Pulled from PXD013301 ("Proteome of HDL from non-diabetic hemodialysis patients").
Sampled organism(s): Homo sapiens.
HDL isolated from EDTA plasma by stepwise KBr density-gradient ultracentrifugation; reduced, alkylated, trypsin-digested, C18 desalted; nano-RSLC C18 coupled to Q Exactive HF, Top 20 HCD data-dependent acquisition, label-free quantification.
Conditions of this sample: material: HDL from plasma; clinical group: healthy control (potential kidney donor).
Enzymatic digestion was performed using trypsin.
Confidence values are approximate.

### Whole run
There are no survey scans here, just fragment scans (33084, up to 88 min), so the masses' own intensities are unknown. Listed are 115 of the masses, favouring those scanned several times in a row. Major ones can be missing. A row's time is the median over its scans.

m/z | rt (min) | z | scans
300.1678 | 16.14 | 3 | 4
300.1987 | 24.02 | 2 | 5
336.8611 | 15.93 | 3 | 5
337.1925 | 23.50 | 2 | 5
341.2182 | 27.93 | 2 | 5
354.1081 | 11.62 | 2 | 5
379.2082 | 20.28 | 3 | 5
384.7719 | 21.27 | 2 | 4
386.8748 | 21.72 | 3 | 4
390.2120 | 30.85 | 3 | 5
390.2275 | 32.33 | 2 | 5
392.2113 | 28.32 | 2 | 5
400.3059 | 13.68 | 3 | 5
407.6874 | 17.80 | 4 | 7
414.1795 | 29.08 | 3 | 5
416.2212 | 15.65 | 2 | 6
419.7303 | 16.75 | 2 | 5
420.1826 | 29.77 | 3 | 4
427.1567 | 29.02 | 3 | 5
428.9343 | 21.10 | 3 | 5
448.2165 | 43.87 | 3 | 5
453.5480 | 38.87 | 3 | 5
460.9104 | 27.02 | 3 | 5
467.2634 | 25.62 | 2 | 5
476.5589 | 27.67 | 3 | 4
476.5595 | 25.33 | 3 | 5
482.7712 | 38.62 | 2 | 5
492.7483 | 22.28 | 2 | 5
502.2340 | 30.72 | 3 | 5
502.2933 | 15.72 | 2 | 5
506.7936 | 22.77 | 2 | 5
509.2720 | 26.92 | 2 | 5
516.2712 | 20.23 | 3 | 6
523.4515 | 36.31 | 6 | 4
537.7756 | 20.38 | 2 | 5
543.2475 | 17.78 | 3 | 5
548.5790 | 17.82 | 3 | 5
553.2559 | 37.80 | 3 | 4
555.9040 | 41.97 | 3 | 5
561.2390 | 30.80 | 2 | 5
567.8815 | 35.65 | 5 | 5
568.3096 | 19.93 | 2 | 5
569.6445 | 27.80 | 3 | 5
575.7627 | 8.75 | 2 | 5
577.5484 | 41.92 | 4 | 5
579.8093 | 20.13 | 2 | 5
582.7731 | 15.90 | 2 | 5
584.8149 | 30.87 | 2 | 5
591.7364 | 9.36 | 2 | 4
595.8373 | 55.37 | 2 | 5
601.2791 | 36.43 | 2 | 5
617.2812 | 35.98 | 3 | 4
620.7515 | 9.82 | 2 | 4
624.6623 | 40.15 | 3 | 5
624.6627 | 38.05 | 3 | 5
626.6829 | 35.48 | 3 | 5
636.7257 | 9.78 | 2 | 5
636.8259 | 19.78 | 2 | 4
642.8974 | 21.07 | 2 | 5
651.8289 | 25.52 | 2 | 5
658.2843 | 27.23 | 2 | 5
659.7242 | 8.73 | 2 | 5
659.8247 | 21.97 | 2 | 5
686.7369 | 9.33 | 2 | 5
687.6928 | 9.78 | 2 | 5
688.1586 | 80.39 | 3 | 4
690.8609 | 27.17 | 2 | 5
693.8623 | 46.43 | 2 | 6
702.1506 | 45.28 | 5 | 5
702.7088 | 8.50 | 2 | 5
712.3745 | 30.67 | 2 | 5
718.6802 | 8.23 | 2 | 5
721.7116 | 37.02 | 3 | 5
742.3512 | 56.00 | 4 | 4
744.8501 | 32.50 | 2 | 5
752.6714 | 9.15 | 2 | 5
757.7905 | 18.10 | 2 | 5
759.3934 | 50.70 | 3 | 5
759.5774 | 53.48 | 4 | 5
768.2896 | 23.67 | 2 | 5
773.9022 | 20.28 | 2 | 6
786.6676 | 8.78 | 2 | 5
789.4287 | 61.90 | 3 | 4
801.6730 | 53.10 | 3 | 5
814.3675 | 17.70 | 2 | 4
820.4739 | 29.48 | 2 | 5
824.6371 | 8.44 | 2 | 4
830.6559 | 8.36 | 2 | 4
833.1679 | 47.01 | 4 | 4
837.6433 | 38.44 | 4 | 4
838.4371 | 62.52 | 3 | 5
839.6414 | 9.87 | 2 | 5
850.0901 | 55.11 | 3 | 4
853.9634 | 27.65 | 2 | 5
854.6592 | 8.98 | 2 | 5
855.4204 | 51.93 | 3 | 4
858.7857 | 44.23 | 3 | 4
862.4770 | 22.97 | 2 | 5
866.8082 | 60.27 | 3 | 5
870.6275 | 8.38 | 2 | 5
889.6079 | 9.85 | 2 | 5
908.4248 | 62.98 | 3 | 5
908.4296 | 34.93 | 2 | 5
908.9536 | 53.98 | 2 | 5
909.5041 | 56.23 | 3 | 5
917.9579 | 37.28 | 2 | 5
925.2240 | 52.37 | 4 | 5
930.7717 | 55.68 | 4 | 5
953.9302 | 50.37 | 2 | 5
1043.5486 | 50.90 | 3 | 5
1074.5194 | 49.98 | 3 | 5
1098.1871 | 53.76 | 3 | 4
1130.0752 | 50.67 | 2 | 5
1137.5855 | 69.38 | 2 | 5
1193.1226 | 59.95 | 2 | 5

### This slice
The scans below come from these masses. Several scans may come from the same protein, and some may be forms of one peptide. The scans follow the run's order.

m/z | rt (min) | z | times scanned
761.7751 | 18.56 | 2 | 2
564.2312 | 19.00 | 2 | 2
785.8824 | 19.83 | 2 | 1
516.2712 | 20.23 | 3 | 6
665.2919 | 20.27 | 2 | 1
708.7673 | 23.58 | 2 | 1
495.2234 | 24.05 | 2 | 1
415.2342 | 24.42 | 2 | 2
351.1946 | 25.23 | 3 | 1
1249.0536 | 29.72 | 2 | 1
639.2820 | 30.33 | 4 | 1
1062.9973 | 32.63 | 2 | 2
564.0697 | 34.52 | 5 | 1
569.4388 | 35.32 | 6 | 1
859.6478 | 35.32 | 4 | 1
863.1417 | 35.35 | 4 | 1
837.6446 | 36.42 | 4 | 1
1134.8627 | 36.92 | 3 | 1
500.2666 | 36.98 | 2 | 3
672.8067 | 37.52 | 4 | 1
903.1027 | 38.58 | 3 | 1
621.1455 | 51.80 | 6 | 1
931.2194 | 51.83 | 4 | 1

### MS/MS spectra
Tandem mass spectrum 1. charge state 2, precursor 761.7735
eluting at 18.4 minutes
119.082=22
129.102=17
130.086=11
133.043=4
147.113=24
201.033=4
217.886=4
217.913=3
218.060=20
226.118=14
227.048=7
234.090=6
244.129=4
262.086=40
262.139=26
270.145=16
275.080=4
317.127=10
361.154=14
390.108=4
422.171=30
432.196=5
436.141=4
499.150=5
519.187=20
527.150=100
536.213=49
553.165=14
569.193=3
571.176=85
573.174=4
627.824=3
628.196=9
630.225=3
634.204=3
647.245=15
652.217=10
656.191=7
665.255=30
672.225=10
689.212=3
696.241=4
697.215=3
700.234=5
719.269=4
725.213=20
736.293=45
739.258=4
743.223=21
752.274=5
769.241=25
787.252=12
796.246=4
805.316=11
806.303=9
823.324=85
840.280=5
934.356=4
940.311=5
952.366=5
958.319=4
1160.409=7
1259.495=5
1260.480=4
Peak assignments: y1 147.113, y2 262.139, y3 422.171, y4 536.213, y5 665.255, y6 736.293, y7 823.324, y8 952.366, b2 262.086, b3 361.154, b4 432.196, b5 571.176, b7 787.252, y1-18 129.102, y1-17 130.086, y2-18 244.129, y4-17 519.187, y5-18 647.245, y6-17 719.269, y7-18 805.316, y7-17 806.303, y8-18 934.356, b5-18 553.165, b7-18 769.241, b8-18 840.280, a2 234.090, NC(cam) internal 275.080, NC(cam)D internal 390.108, imm. C(cam) 133.043
Hits:
- TC(cam)VADESAENC(cam)DK with an aluminium ion in place of three protons (+23.958 Da); the site is not settled - 0.90
Source protein: Albumin (ALB, P02768)

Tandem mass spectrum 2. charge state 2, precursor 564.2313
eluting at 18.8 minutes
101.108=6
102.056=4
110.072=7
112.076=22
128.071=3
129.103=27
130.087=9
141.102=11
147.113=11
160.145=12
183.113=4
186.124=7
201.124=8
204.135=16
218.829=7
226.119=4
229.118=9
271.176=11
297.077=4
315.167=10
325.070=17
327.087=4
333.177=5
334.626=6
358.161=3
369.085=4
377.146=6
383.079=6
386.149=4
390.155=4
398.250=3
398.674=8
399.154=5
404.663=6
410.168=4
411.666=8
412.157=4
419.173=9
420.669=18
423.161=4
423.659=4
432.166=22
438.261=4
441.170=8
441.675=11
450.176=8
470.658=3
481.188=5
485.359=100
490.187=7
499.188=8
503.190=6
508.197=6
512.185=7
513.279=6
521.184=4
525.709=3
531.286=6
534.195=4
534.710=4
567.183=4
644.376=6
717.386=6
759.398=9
Peak assignments: y1 147.113, y2 204.135, y3 333.177, y6 717.386, y7^2+ 450.176, b2 229.118, y1-18 129.103, y1-17 130.087, y2-18 186.124, y3-18 315.167, y7-18^2+ 441.170, a2 201.124, a3 383.079, imm. K 101.108, imm. E 102.056
Hits:
- LDELRDEGK, carrying an iron(III) ion in place of three protons (+52.911 Da) at an undetermined site - 0.90
Source protein: Albumin (ALB, P02768)

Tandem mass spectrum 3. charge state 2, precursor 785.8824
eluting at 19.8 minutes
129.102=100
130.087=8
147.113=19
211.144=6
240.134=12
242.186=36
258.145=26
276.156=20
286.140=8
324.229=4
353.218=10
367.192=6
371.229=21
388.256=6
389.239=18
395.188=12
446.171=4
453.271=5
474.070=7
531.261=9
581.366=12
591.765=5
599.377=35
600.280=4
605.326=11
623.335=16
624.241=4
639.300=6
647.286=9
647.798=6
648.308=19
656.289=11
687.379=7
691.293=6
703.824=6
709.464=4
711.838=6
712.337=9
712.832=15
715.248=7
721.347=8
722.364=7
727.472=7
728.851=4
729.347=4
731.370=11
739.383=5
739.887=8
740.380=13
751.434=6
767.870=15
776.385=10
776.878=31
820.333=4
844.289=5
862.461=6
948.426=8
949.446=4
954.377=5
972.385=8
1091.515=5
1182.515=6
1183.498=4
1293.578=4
Peak assignments: y1 147.113, y2 276.156, y3 389.239, y5 599.377, y6 727.472, b2 242.186, b3 371.229, b4 531.261, b5 691.293, b6 844.289, b7 972.385, b9 1182.515, b9^2+ 591.765, b10^2+ 648.308, b11^2+ 712.832, y1-18 129.102, y1-17 130.087, y2-18 258.145, y5-18 581.366, y6-18 709.464, y7-18 862.461, y9-17 1183.498, y10-18^2+ 656.289, b3-18 353.218, b7-18 954.377, b10-18^2+ 639.300, b11-18^2+ 703.824, precursor-18^2+ 776.878, PL internal 211.144, PLL internal 324.229, PLLE internal 453.271, C(cam)C(cam)E(al) internal 474.070
Hits:
- LKEC(cam)C(cam)EKPLLEK + an aluminium ion in place of three protons (+23.958 Da) (site open) - 0.90
Source protein: Albumin (ALB, P02768)

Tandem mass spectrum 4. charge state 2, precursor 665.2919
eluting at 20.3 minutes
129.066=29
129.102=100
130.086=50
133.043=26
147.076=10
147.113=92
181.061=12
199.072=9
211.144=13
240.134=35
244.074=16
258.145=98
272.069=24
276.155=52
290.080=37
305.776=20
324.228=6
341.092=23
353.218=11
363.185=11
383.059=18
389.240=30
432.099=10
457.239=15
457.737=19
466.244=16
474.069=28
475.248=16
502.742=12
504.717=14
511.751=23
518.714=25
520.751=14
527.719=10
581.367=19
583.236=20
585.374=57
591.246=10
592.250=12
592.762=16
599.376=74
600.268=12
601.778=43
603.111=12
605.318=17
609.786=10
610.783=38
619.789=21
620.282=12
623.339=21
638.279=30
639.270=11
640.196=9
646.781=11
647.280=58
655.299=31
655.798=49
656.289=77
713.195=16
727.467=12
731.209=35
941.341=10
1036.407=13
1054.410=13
Against scan 3, the neutral mass is about 241.18 Da lighter. Shared peaks include scan 3's y1, y2, y3, y5 and y6. Moved by the same mass, divided by the ion's charge: scan 3's b4 to 290.080 (b2 here), b6 to 603.111 (b4 here), b7 to 731.209 (b5 here), b9 to 941.341 (b7 here), b10^2+ to 527.719 (b8^2+ here).
Peak assignments: y1 147.113, y2 276.155, y3 389.240, y5 599.376, y6 727.467, y8^2+ 520.751, b2 290.080, b4 603.111, b5 731.209, b7 941.341, b8^2+ 527.719, y1-18 129.102, y1-17 130.086, y2-18 258.145, y5-18 581.367, y8-18^2+ 511.751, b2-18 272.069, b3-18 432.099, b5-18 713.195, b8-18 1036.407, b8-18^2+ 518.714, b9-18^2+ 583.236, precursor-18^2+ 656.289, PL internal 211.144, PLL internal 324.228, C(cam)C(cam)E(al) internal 474.069, imm. C(cam) 133.043
Hits:
- EC(cam)C(cam)EKPLLEK and an aluminium ion in place of three protons (+23.958 Da), position not fixed by the fragments - 0.90
Source protein: Albumin (ALB, P02768)

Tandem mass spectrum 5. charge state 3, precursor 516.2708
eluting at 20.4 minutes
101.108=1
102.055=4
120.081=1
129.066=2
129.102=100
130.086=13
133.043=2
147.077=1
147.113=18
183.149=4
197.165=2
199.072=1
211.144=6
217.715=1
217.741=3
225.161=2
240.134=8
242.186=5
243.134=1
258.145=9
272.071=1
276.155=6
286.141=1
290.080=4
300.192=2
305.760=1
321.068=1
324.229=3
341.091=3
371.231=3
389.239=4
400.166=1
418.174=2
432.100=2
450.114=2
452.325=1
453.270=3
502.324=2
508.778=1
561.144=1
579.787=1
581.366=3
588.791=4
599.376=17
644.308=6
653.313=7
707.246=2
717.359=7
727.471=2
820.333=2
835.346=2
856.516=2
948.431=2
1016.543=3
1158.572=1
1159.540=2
Against scan 3, the neutral mass is about 23.96 Da lighter. The peaks in common include that scan's b2, b3, y1, y2, y3, y5 and y6. Shifted by that mass, divided by the ion's charge: scan 3's b6 to 820.333, b7 to 948.431, b9 to 1158.572, b9^2+ to 579.787.
Peak assignments: y1 147.113, y2 276.155, y3 389.239, y4 502.324, y5 599.376, y5^2+ 300.192, y6 727.471, y7 856.516, y8 1016.543, y8^2+ 508.778, y9^2+ 588.791, y10^2+ 653.313, y11^2+ 717.359, b2 242.186, b3 371.231, b6 820.333, b7 948.431, b9 1158.572, b9^2+ 579.787, y1-18 129.102, y1-17 130.086, y2-18 258.145, y5-18 581.366, y9-17 1159.540, y10-18^2+ 644.308, b2-17 225.161, PL-28 internal 183.149, PL internal 211.144, LE internal 243.134, EC(cam)-18 internal 272.071, EC(cam) internal 290.080, C(cam)C(cam) internal 321.068, PLL internal 324.229, KEC(cam)-18 internal 400.166, KEC(cam) internal 418.174, EC(cam)C(cam)-18 internal 432.100, EC(cam)C(cam) internal 450.114, KPLL internal 452.325, PLLE internal 453.270, imm. K 101.108, imm. E 102.055, imm. C(cam) 133.043
Hits:
- LKEC(cam)C(cam)EKPLLEK - 0.99
Source protein: Albumin (ALB, P02768)

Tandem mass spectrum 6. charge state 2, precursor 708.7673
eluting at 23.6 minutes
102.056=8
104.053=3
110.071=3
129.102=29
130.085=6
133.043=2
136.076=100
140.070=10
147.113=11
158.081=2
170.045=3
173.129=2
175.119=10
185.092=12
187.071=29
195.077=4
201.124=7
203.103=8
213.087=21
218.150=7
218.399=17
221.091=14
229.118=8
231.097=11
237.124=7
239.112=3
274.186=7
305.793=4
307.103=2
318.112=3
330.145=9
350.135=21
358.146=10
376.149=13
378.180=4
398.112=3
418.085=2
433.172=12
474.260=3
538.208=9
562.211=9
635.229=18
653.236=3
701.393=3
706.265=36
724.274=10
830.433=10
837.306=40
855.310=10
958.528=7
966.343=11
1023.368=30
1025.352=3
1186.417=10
Peak assignments: y1 147.113, y2 218.150, y3 378.180, y4 538.208, y5 635.229, y6 706.265, y7 837.306, y8 966.343, y9 1023.368, b2 231.097, y1-18 129.102, y1-17 130.085, y2-17 201.124, b2-18 213.087, b3-18 376.149, b4-18 433.172, b5-18 562.211, a1 102.056, a2 203.103, GE internal 187.071, YG internal 221.091, GEM internal 318.112, YGE internal 350.135, D(-h2o)C(cam)C(cam) internal 418.085, imm. M 104.053, imm. C(cam) 133.043, imm. Y 136.076
Hits:
- ETYGEMAD(-h2o)C(cam)C(cam)AK - 0.85
- anything else - 0.15
Source protein: Albumin (ALB, P02768)

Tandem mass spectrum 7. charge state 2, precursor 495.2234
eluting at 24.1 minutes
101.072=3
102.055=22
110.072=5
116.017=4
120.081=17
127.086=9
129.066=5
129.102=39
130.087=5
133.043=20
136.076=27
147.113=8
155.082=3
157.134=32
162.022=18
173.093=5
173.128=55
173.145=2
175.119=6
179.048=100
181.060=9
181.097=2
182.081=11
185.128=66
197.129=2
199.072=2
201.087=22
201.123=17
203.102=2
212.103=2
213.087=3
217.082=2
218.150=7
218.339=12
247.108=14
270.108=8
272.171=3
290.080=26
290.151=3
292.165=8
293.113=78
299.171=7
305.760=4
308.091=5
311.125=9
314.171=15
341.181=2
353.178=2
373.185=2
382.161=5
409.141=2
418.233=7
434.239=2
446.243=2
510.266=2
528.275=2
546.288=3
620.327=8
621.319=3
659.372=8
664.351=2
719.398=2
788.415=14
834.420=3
Peak assignments: y1 179.048, y2 308.091, y3 409.141, b2 292.165, b4 434.239, y2-18 290.080, b6-18 664.351, AAF internal 290.151, imm. E 102.055, imm. F 120.081, imm. C(cam) 133.043, imm. Y 136.076
Hits:
- YKAAFTEC(cam) - 0.98
Source protein: Albumin (ALB, P02768)

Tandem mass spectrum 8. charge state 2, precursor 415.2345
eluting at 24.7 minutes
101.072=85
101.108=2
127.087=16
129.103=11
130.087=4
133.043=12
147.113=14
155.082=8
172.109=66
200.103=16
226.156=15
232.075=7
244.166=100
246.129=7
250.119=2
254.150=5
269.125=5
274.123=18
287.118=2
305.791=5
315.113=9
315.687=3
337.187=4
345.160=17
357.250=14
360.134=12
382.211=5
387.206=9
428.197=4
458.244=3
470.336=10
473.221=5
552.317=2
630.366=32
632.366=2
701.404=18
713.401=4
Peak assignments: y1 147.113, y2 244.166, y3 357.250, y4 470.336, y5 630.366, y5^2+ 315.687, y6 701.404, b2 200.103, b3 360.134, b4 473.221, y1-18 129.103, y1-17 130.087, y2-18 226.156, a1 101.072, a2 172.109, AC(cam) internal 232.075, C(cam)L-28 internal 246.129, C(cam)L internal 274.123, AC(cam)L internal 345.160, C(cam)LL internal 387.206, AC(cam)LL internal 458.244, imm. K 101.108, imm. C(cam) 133.043
Hits:
- (cam)-AAC(cam)LLPK - 0.90
Source protein: Albumin (ALB, P02768)

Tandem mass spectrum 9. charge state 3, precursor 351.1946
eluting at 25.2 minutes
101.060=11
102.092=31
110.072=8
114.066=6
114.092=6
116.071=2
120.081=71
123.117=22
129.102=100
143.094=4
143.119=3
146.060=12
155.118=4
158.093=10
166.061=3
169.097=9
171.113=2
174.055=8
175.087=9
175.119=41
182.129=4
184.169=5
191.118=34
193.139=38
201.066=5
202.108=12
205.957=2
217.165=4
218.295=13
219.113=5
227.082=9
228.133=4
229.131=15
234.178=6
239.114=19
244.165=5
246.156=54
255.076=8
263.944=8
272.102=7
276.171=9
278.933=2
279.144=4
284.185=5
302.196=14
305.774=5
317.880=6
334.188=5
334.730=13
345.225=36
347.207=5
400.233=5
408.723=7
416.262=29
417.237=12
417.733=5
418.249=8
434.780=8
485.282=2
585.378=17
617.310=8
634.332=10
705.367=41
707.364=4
Peak assignments: y1 175.119, y2 246.156, y3 345.225, y4 416.262, y5 634.332, y6 705.367, y7^2+ 417.237, b2 219.113, b3 347.207, b4 418.249, y1-17 158.093, y2-17 229.131, y5-17 617.310, y7-17^2+ 408.723, b4-18 400.233, a2 191.118, AV-28 internal 143.119, AV internal 171.113, FK internal 276.171, imm. F 120.081
Hits:
- AFKAW(diox)AVAR - 0.90
Source protein: Albumin (ALB, P02768)

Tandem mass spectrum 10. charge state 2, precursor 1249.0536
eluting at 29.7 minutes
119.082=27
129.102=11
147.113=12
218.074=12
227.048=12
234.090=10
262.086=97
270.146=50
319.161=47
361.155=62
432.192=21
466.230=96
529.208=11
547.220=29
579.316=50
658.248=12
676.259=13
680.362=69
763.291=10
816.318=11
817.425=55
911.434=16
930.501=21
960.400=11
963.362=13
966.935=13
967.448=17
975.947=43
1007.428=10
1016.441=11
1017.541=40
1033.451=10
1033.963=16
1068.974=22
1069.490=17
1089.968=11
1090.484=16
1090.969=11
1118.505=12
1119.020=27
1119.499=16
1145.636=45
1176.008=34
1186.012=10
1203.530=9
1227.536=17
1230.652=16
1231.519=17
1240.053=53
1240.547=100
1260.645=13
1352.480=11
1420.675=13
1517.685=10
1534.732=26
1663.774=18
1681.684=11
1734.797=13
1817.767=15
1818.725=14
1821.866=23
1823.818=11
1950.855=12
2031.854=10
Relative to scan 1, this peptide measures about 974.56 Da heavier. The peaks in common include scan 1's b2, b3, b4 and y1.
Peak assignments: y1 147.113, y3 319.161, y4 466.230, y5 579.316, y6 680.362, y7 817.425, y8 930.501, y9 1017.541, y10 1145.636, y11 1260.645, y12 1420.675, y13 1534.732, y14 1663.774, y15 1734.797, y16 1821.866, y16^2+ 911.434, y17 1950.855, y17^2+ 975.947, y18^2+ 1033.451, y19^2+ 1068.974, b2 262.086, b3 361.155, b4 432.192, b5 547.220, b6 676.259, b7 763.291, b9 963.362, b12 1352.480, b16 1817.767, b18 2031.854, b18^2+ 1016.441, b19^2+ 1089.968, b20^2+ 1118.505, b21^2+ 1176.008, y1-18 129.102, y13-17 1517.685, y17-18^2+ 966.935, y17-17^2+ 967.448, b5-18 529.208, b6-18 658.248, b8-18 816.318, b18-18^2+ 1007.428, a2 234.090, precursor-18^2+ 1240.053, precursor-17^2+ 1240.547
Hits:
- TC(cam)VADESAENC(cam)DKSLHTLFGDK - 0.99
Source protein: Albumin (ALB, P02768)

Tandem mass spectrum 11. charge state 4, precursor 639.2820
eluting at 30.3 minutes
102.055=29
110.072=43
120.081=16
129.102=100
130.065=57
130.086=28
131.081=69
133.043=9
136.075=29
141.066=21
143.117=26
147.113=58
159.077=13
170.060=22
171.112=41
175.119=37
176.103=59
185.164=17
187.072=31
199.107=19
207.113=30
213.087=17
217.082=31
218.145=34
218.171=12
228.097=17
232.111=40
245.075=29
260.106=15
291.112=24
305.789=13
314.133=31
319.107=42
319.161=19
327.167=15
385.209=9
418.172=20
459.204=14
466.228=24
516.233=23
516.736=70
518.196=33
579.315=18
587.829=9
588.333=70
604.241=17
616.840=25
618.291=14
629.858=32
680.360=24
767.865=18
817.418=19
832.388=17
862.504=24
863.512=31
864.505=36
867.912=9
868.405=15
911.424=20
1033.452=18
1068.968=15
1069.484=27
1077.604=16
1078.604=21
Against scan 10, the neutral mass is about 57.01 Da heavier. The peaks in common include scan 10's y3, y4, y5, y6, y7, y16^2+, y18^2+ and y19^2+. Moved by the same mass: that scan's b3 to 418.172.
Peak assignments: y1 147.113, y3 319.161, y4 466.228, y5 579.315, y6 680.360, y7 817.418, y13^2+ 767.865, y14^2+ 832.388, y15^2+ 867.912, y16^2+ 911.424, y18^2+ 1033.452, y19^2+ 1068.968, b1 159.077, b2 319.107, b3 418.172, b5 604.241, y1-18 129.102, y1-17 130.086, a1 131.081, a2 291.112, imm. E 102.055, imm. H 110.072, imm. F 120.081, imm. C(cam) 133.043
Hits:
- (cam)-TC(cam)VADESAENC(cam)DKSLHTLFGDK - 0.85
- anything else - 0.15
Source protein: Albumin (ALB, P02768)

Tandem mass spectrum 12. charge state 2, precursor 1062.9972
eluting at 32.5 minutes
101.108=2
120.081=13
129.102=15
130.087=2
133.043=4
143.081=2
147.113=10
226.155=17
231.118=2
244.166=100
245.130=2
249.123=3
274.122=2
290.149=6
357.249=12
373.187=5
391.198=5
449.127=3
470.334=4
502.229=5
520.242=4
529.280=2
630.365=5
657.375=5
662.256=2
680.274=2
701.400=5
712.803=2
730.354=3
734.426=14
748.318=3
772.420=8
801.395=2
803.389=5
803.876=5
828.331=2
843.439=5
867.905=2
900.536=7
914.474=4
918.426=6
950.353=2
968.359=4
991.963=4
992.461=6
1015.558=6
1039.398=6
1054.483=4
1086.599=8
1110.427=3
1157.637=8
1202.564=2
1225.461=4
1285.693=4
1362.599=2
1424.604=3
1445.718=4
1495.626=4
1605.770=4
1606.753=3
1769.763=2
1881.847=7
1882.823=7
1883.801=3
Relative to scan 8, this peptide measures about 1295.53 Da heavier. Shared peaks include that scan's y1, y2, y3, y4, y5 and y6. Moved by the same mass: that scan's b2 to 1495.626 (b14 here).
Peak assignments: y1 147.113, y2 244.166, y3 357.249, y4 470.334, y5 630.365, y6 701.400, y8 900.536, y9 1015.558, y10 1086.599, y11 1157.637, y12 1285.693, y13 1445.718, y14 1605.770, y14^2+ 803.389, y15^2+ 867.905, y16^2+ 918.426, y17^2+ 991.963, b2 143.081, b3 290.149, b4 391.198, b5 520.242, b6 680.274, b8 968.359, b9 1039.398, b10 1110.427, b11 1225.461, b13 1424.604, b13^2+ 712.803, b14 1495.626, b14^2+ 748.318, b15^2+ 828.331, b17 1881.847, y1-18 129.102, y1-17 130.087, y2-18 226.155, b4-18 373.187, b5-18 502.229, b6-18 662.256, b8-18 950.353, precursor-17^2+ 1054.483, FT internal 249.123, C(cam)L internal 274.122, C(cam)C(cam)Q internal 449.127, imm. K 101.108, imm. F 120.081, imm. C(cam) 133.043, y17^2+ 13C 992.461
Hits:
- AAFTEC(cam)C(cam)QAADKAAC(cam)LLPK - 0.99
Source protein: Albumin (ALB, P02768)

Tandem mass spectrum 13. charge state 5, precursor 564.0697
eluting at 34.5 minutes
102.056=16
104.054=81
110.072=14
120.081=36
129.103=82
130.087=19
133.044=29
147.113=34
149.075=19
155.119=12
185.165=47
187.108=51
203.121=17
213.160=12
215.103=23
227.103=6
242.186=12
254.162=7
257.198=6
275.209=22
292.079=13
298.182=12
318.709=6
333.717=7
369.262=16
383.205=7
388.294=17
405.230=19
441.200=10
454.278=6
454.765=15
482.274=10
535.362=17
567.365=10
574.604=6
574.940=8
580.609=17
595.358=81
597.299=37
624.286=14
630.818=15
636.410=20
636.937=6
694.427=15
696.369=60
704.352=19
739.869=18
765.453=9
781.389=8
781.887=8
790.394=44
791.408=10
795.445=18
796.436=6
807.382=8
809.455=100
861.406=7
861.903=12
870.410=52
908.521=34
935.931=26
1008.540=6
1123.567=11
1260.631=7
Peak assignments: none
Hits: not identified

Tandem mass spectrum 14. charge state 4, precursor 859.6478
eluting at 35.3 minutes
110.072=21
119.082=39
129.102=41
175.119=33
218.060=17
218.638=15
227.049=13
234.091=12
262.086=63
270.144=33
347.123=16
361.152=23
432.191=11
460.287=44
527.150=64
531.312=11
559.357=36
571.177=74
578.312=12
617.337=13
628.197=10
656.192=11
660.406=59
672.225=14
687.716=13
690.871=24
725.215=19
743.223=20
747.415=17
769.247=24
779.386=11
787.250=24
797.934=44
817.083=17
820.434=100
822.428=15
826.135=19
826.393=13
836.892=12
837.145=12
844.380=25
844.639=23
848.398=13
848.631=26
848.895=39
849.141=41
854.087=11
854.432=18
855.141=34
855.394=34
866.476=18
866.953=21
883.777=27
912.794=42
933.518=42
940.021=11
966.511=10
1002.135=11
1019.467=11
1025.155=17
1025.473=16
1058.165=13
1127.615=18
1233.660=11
Compared with scan 1, this peptide measures about 1913.03 Da heavier. Recurring here: that scan's b2, b3, b4, b5 and b7.
Peak assignments: y1 175.119, y4 460.287, y5 559.357, y6 660.406, y7 820.434, y8 933.518, y9^2+ 531.312, y11 1233.660, y11^2+ 617.337, y12^2+ 690.871, y13^2+ 747.415, y14^2+ 797.934, y21^3+ 817.083, y23^3+ 883.777, y24^3+ 912.794, y26^3+ 1002.135, b2 262.086, b3 361.152, b4 432.191, b5 571.177, b7 787.250, b7-18 769.247, a2 234.091, precursor-18^4+ 855.141, precursor-17^4+ 855.394, imm. H 110.072
Hits:
- TC(cam)VADESAENC(cam)DKSLHTLFGDKLC(cam)TVATLR with an aluminium ion in place of three protons (+23.958 Da); the site is not settled - 0.90
Source protein: Albumin (ALB, P02768)

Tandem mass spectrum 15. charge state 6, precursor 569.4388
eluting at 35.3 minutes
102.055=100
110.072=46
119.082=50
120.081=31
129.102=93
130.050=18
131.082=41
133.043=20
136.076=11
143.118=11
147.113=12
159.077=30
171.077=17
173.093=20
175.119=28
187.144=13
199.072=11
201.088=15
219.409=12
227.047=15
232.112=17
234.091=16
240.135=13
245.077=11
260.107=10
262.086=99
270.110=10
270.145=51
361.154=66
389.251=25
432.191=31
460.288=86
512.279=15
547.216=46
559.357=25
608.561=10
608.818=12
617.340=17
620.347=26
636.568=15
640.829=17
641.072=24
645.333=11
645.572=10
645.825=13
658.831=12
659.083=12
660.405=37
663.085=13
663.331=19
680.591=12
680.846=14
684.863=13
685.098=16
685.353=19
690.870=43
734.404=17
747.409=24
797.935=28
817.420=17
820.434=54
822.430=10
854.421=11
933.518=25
Relative to scan 14, this peptide measures about 23.97 Da lighter. Shared peaks include that scan's y5, y6, y7, y8, y11^2+, y12^2+, y13^2+ and y14^2+. Shifted by that mass: that scan's b5 to 547.216.
Peak assignments: y1 175.119, y3 389.251, y4 460.288, y5 559.357, y6 660.405, y7 820.434, y8 933.518, y11^2+ 617.340, y12^2+ 690.870, y13^2+ 747.409, y14^2+ 797.935, b2 262.086, b3 361.154, b4 432.191, b5 547.216, y11-17^2+ 608.818, a2 234.091, SA-28 internal 131.082, SA internal 159.077, AT internal 173.093, AE internal 201.088, C(cam)V-28 internal 232.112, DE internal 245.077, C(cam)V internal 260.107, imm. E 102.055, imm. H 110.072, imm. F 120.081, imm. C(cam) 133.043
Hits:
- TC(cam)VADESAENC(cam)DKSLHTLFGDKLC(cam)TVATLR - 0.99
Source protein: Albumin (ALB, P02768)

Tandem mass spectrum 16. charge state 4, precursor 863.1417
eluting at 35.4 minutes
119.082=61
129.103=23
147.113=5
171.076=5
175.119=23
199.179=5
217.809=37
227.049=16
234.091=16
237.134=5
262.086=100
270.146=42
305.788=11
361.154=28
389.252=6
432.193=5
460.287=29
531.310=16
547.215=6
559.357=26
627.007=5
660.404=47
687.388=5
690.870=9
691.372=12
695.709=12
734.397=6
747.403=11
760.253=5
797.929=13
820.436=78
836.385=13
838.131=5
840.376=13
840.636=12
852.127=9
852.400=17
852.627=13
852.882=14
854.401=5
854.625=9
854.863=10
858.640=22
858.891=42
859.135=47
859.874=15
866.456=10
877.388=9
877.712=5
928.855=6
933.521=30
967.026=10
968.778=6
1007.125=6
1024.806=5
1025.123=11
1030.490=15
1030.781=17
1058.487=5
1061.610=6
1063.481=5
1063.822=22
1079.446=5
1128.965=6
Against scan 15, the neutral mass is about 37.95 Da heavier. Recurring here: scan 15's y4, y5, y6, y7, y8, y12^2+, y13^2+ and y14^2+.
Peak assignments: y1 175.119, y3 389.252, y4 460.287, y5 559.357, y6 660.404, y7 820.436, y8 933.521, y9 1061.610, y9^2+ 531.310, y12^2+ 690.870, y13^2+ 747.403, y14^2+ 797.929, y15^2+ 866.456, y18^3+ 687.388, y28^3+ 1063.481, b2 262.086, b3 361.154, b4 432.193, b5 547.215, b23^3+ 877.388, a2 234.091, precursor-18^4+ 858.640, precursor-17^4+ 858.891, y12^2+ 13C 691.372, precursor-17^4+ 13C 859.135
Hits:
- TC(cam)VADESAENC(cam)DKSLHTLFGDKLC(cam)TVATLR + a calcium ion in place of two protons (+37.947 Da) (site open) - 0.90
Source protein: Albumin (ALB, P02768)

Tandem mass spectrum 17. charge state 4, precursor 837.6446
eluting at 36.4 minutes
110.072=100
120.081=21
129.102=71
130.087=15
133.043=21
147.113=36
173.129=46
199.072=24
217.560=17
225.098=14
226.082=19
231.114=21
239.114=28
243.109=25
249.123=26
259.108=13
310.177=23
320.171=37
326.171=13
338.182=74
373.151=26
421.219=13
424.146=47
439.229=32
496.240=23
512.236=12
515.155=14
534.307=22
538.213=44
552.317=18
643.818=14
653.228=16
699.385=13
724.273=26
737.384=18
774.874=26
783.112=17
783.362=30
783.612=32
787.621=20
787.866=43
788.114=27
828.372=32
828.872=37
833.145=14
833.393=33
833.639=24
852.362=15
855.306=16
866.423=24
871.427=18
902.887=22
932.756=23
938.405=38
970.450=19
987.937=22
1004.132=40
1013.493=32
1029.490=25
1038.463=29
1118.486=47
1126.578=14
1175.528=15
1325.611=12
Peak assignments: y1 147.113, y4 538.213, y6 724.273, y7 855.306, y14^2+ 852.362, y15^2+ 902.887, y16^2+ 938.405, y17^2+ 987.937, y18^2+ 1038.463, y19^2+ 1118.486, y24^3+ 932.756, y25^3+ 970.450, y26^3+ 1004.132, b3 338.182, b4 439.229, b5 552.317, b6 699.385, b8 871.427, y1-18 129.102, y1-17 130.087, b3-18 320.171, b4-18 421.219, b5-18 534.307, a2 173.129, precursor-18^4+ 833.145, precursor-17^4+ 833.393, HT internal 239.114, imm. H 110.072, imm. F 120.081, imm. C(cam) 133.043, precursor-17^4+ 13C 833.639
Hits:
- SLHTLFGDKLC(cam)TVATLRETYGEMADC(cam)C(cam)AK - 0.99
Source protein: Albumin (ALB, P02768)

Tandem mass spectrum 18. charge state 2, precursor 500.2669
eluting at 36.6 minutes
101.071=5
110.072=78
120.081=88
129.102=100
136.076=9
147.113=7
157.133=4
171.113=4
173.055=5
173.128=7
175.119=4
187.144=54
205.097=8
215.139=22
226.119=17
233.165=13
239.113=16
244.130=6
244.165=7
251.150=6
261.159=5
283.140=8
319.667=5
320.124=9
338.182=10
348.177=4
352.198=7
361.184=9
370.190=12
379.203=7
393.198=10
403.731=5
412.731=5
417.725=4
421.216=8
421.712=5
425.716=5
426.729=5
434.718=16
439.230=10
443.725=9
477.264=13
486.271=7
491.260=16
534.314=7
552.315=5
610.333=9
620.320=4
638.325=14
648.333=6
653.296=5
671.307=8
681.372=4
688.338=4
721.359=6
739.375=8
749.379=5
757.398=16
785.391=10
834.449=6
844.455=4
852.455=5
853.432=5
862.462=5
Peak assignments: y1 147.113, y2 244.130, b3 338.182, b4 439.230, b5 552.315, y1-18 129.102, y2-18 226.119, y3-18 283.140, b4-18 421.216, b6-18 681.372, a2 173.128, precursor-18^2+ 491.260, LHT internal 352.198, imm. H 110.072, imm. F 120.081
Hits:
- SLHTLFGD(-h2o)K - 0.30
- anything else - 0.70
Source protein: Albumin (ALB, P02768), if the peptide is right

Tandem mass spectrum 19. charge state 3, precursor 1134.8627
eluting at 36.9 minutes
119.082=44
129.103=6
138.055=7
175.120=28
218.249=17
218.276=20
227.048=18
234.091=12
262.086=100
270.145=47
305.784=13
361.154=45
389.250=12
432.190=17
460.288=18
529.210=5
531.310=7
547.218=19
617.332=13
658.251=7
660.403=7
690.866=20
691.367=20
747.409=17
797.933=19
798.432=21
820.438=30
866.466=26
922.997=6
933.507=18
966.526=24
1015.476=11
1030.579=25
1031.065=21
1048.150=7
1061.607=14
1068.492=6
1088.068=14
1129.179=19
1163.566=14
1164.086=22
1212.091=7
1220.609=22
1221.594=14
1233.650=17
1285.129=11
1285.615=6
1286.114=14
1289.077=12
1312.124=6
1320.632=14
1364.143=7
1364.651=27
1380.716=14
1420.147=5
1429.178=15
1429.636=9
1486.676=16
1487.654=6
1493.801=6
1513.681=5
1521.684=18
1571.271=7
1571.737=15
Compared with scan 15, the neutral mass is about 9.02 Da lighter. Shared peaks include that scan's y4, y6, y7, y8, y11^2+, y12^2+, y13^2+ and y14^2+.
Peak assignments: y1 175.120, y3 389.250, y4 460.288, y6 660.403, y7 820.438, y8 933.507, y9 1061.607, y9^2+ 531.310, y11 1233.650, y11^2+ 617.332, y12 1380.716, y12^2+ 690.866, y13 1493.801, y13^2+ 747.409, y14^2+ 797.933, y15^2+ 866.466, y16^2+ 922.997, y17^2+ 966.526, y18^2+ 1030.579, y19^2+ 1088.068, y20^2+ 1163.566, y21^2+ 1220.609, y22^2+ 1285.129, y23^2+ 1320.632, y24^2+ 1364.143, y27^2+ 1521.684, y28^2+ 1571.271, b2 262.086, b3 361.154, b4 432.190, b5 547.218, y21-17^2+ 1212.091, y23-17^2+ 1312.124, y25-17^2+ 1420.147, b5-18 529.210, b6-18 658.251, a2 234.091, precursor-17^3+ 1129.179, y12^2+ 13C 691.367, y14^2+ 13C 798.432
Hits:
- TC(cam)VADESAENC(triox)DKSLHTLFGDKLC(cam)TVATLR - 0.85
- anything else - 0.15
Source protein: Albumin (ALB, P02768)

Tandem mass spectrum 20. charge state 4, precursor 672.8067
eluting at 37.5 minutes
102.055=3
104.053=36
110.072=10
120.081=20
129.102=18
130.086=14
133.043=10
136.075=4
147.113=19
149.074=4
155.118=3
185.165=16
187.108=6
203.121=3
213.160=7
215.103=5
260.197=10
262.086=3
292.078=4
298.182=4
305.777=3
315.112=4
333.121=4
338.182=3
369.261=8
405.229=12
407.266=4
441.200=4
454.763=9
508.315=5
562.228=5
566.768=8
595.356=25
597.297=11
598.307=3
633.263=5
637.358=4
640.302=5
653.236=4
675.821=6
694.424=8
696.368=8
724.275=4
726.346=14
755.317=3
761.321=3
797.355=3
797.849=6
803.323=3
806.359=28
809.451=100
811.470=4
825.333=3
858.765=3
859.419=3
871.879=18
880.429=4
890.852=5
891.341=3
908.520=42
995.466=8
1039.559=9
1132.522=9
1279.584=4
Peak assignments: none
Hits: unidentified

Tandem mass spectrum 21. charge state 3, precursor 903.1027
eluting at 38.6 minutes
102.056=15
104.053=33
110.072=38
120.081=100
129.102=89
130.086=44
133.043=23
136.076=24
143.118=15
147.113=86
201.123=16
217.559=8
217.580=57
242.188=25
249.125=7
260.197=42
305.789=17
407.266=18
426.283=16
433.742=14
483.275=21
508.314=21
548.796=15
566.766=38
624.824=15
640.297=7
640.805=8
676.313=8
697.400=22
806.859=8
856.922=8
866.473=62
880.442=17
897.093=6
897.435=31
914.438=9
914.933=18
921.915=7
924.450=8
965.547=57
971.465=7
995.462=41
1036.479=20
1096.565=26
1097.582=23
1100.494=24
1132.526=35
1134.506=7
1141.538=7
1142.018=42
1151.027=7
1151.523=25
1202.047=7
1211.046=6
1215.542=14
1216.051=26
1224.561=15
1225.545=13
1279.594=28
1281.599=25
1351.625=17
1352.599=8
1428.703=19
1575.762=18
Peak assignments: y1 147.113, y2 260.197, y3 407.266, y4 508.314, y7 880.442, y8 995.462, y9 1132.526, y9^2+ 566.766, y10 1279.594, y10^2+ 640.297, b3 426.283, b7 866.473, b7^2+ 433.742, b8 965.547, b8^2+ 483.275, b9 1096.565, b9^2+ 548.796, b12 1428.703, b13 1575.762, b14^2+ 856.922, b15^2+ 914.438, b16^2+ 971.465, b18^2+ 1100.494, b19^2+ 1151.027, b20^2+ 1224.561, y1-18 129.102, y1-17 130.086, y20-17^2+ 1211.046, b19-18^2+ 1142.018, b20-18^2+ 1215.542, b20-17^2+ 1216.051, a1 143.118, a2 242.188, precursor-18^3+ 897.093, precursor-17^3+ 897.435, TF internal 249.125, imm. E 102.056, imm. M 104.053, imm. H 110.072, imm. F 120.081, imm. C(cam) 133.043, y10^2+ 13C 640.805, b15^2+ 13C 914.933
Hits:
- (cam)-LVRPEVDVMC(cam)TAFHDNEETFLK - 0.40
- anything else - 0.60
Source protein: Albumin (ALB, P02768), if the peptide is right

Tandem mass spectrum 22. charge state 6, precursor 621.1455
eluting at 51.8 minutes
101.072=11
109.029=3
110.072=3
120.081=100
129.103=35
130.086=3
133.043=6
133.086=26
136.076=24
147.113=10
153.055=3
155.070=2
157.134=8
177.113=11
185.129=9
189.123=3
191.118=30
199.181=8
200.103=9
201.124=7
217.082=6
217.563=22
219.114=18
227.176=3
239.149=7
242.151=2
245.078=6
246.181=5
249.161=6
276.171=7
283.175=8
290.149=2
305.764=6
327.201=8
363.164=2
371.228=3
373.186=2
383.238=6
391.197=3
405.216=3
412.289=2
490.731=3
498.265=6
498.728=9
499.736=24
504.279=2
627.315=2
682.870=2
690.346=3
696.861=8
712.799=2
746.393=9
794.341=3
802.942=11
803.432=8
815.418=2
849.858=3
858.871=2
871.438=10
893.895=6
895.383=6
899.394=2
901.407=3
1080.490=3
Peak assignments: y1 147.113, y2 246.181, y3 383.238, y4 498.265, y7 895.383, y12^2+ 794.341, y14^2+ 893.895, b2 276.171, b3 391.197, b4 504.279, b6 690.346, b9 1080.490, b12^2+ 696.861, b13^2+ 746.393, b14^2+ 802.942, y1-18 129.103, y1-17 130.086, y13-17^2+ 849.858, b3-18 373.186, AFA internal 290.149, AQY internal 363.164, KALV internal 412.289, imm. Q 101.072, imm. H 110.072, imm. F 120.081, imm. C(cam) 133.043, imm. Y 136.076
Hits:
- FKDLGEENFKALVLIAFAQYLQQC(cam)PFEDHVK plus an aluminium ion in place of three protons (+23.958 Da), site not determined - 0.90
Source protein: Albumin (ALB, P02768)

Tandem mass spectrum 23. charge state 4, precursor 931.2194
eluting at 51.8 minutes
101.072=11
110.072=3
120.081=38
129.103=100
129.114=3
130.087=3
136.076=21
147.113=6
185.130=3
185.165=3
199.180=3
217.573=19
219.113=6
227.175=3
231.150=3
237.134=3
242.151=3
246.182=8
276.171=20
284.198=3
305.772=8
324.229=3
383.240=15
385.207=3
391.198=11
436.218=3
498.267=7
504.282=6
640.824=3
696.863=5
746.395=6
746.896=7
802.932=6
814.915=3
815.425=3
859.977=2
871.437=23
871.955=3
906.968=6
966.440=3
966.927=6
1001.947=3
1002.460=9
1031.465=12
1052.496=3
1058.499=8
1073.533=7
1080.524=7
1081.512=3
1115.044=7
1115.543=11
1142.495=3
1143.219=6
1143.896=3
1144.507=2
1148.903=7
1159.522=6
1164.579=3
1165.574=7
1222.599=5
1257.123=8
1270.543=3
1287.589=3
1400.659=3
Peak assignments: none
Hits: no confident match

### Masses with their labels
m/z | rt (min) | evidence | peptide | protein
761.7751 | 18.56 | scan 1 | TC(cam)VADESAENC(cam)DK, carrying an aluminium ion in place of three protons (+23.958 Da) at an undetermined site | ALB
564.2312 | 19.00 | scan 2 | LDELRDEGK with an iron(III) ion in place of three protons (+52.911 Da) (unlocalised) | ALB
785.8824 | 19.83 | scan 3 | LKEC(cam)C(cam)EKPLLEK plus an aluminium ion in place of three protons (+23.958 Da), site not determined | ALB
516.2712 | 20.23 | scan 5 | LKEC(cam)C(cam)EKPLLEK | ALB
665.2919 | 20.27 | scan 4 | EC(cam)C(cam)EKPLLEK with an aluminium ion in place of three protons (+23.958 Da) (unlocalised) | ALB
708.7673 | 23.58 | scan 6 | ETYGEMAD(-h2o)C(cam)C(cam)AK | ALB
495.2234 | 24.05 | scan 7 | YKAAFTEC(cam) | ALB
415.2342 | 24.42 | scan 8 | (cam)-AAC(cam)LLPK | ALB
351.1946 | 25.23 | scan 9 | AFKAW(diox)AVAR | ALB
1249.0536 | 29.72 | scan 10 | TC(cam)VADESAENC(cam)DKSLHTLFGDK | ALB
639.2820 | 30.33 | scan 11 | (cam)-TC(cam)VADESAENC(cam)DKSLHTLFGDK | ALB
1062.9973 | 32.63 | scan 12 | AAFTEC(cam)C(cam)QAADKAAC(cam)LLPK | ALB
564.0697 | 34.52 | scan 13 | no label | -
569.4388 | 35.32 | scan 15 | TC(cam)VADESAENC(cam)DKSLHTLFGDKLC(cam)TVATLR | ALB
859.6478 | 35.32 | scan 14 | TC(cam)VADESAENC(cam)DKSLHTLFGDKLC(cam)TVATLR with an aluminium ion in place of three protons (+23.958 Da) (unlocalised) | ALB
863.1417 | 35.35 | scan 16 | TC(cam)VADESAENC(cam)DKSLHTLFGDKLC(cam)TVATLR with a calcium ion in place of two protons (+37.947 Da) (unlocalised) | ALB
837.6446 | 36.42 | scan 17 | SLHTLFGDKLC(cam)TVATLRETYGEMADC(cam)C(cam)AK | ALB
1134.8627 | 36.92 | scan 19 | TC(cam)VADESAENC(triox)DKSLHTLFGDKLC(cam)TVATLR | ALB
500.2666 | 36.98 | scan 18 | SLHTLFGD(-h2o)K (only a guess) | ALB, if the peptide is right
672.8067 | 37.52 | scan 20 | no label | -
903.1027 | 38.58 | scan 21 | (cam)-LVRPEVDVMC(cam)TAFHDNEETFLK (only a guess) | ALB, if the peptide is right
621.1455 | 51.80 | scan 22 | FKDLGEENFKALVLIAFAQYLQQC(cam)PFEDHVK plus an aluminium ion in place of three protons (+23.958 Da), site not determined | ALB
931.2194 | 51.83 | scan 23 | no label | -

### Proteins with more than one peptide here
- Scans 1, 2, 3, 4, 5, 6, 7, 8, 9, 10, 11, 12, 14, 15, 16, 17, 19 and 22: 13 peptides of Albumin (ALB, P02768). These scans cover residues 35-65, 76-117, 185-214, 234-242 and 299-310 of its 609 residues. Scans 18 and 21 may belong here too.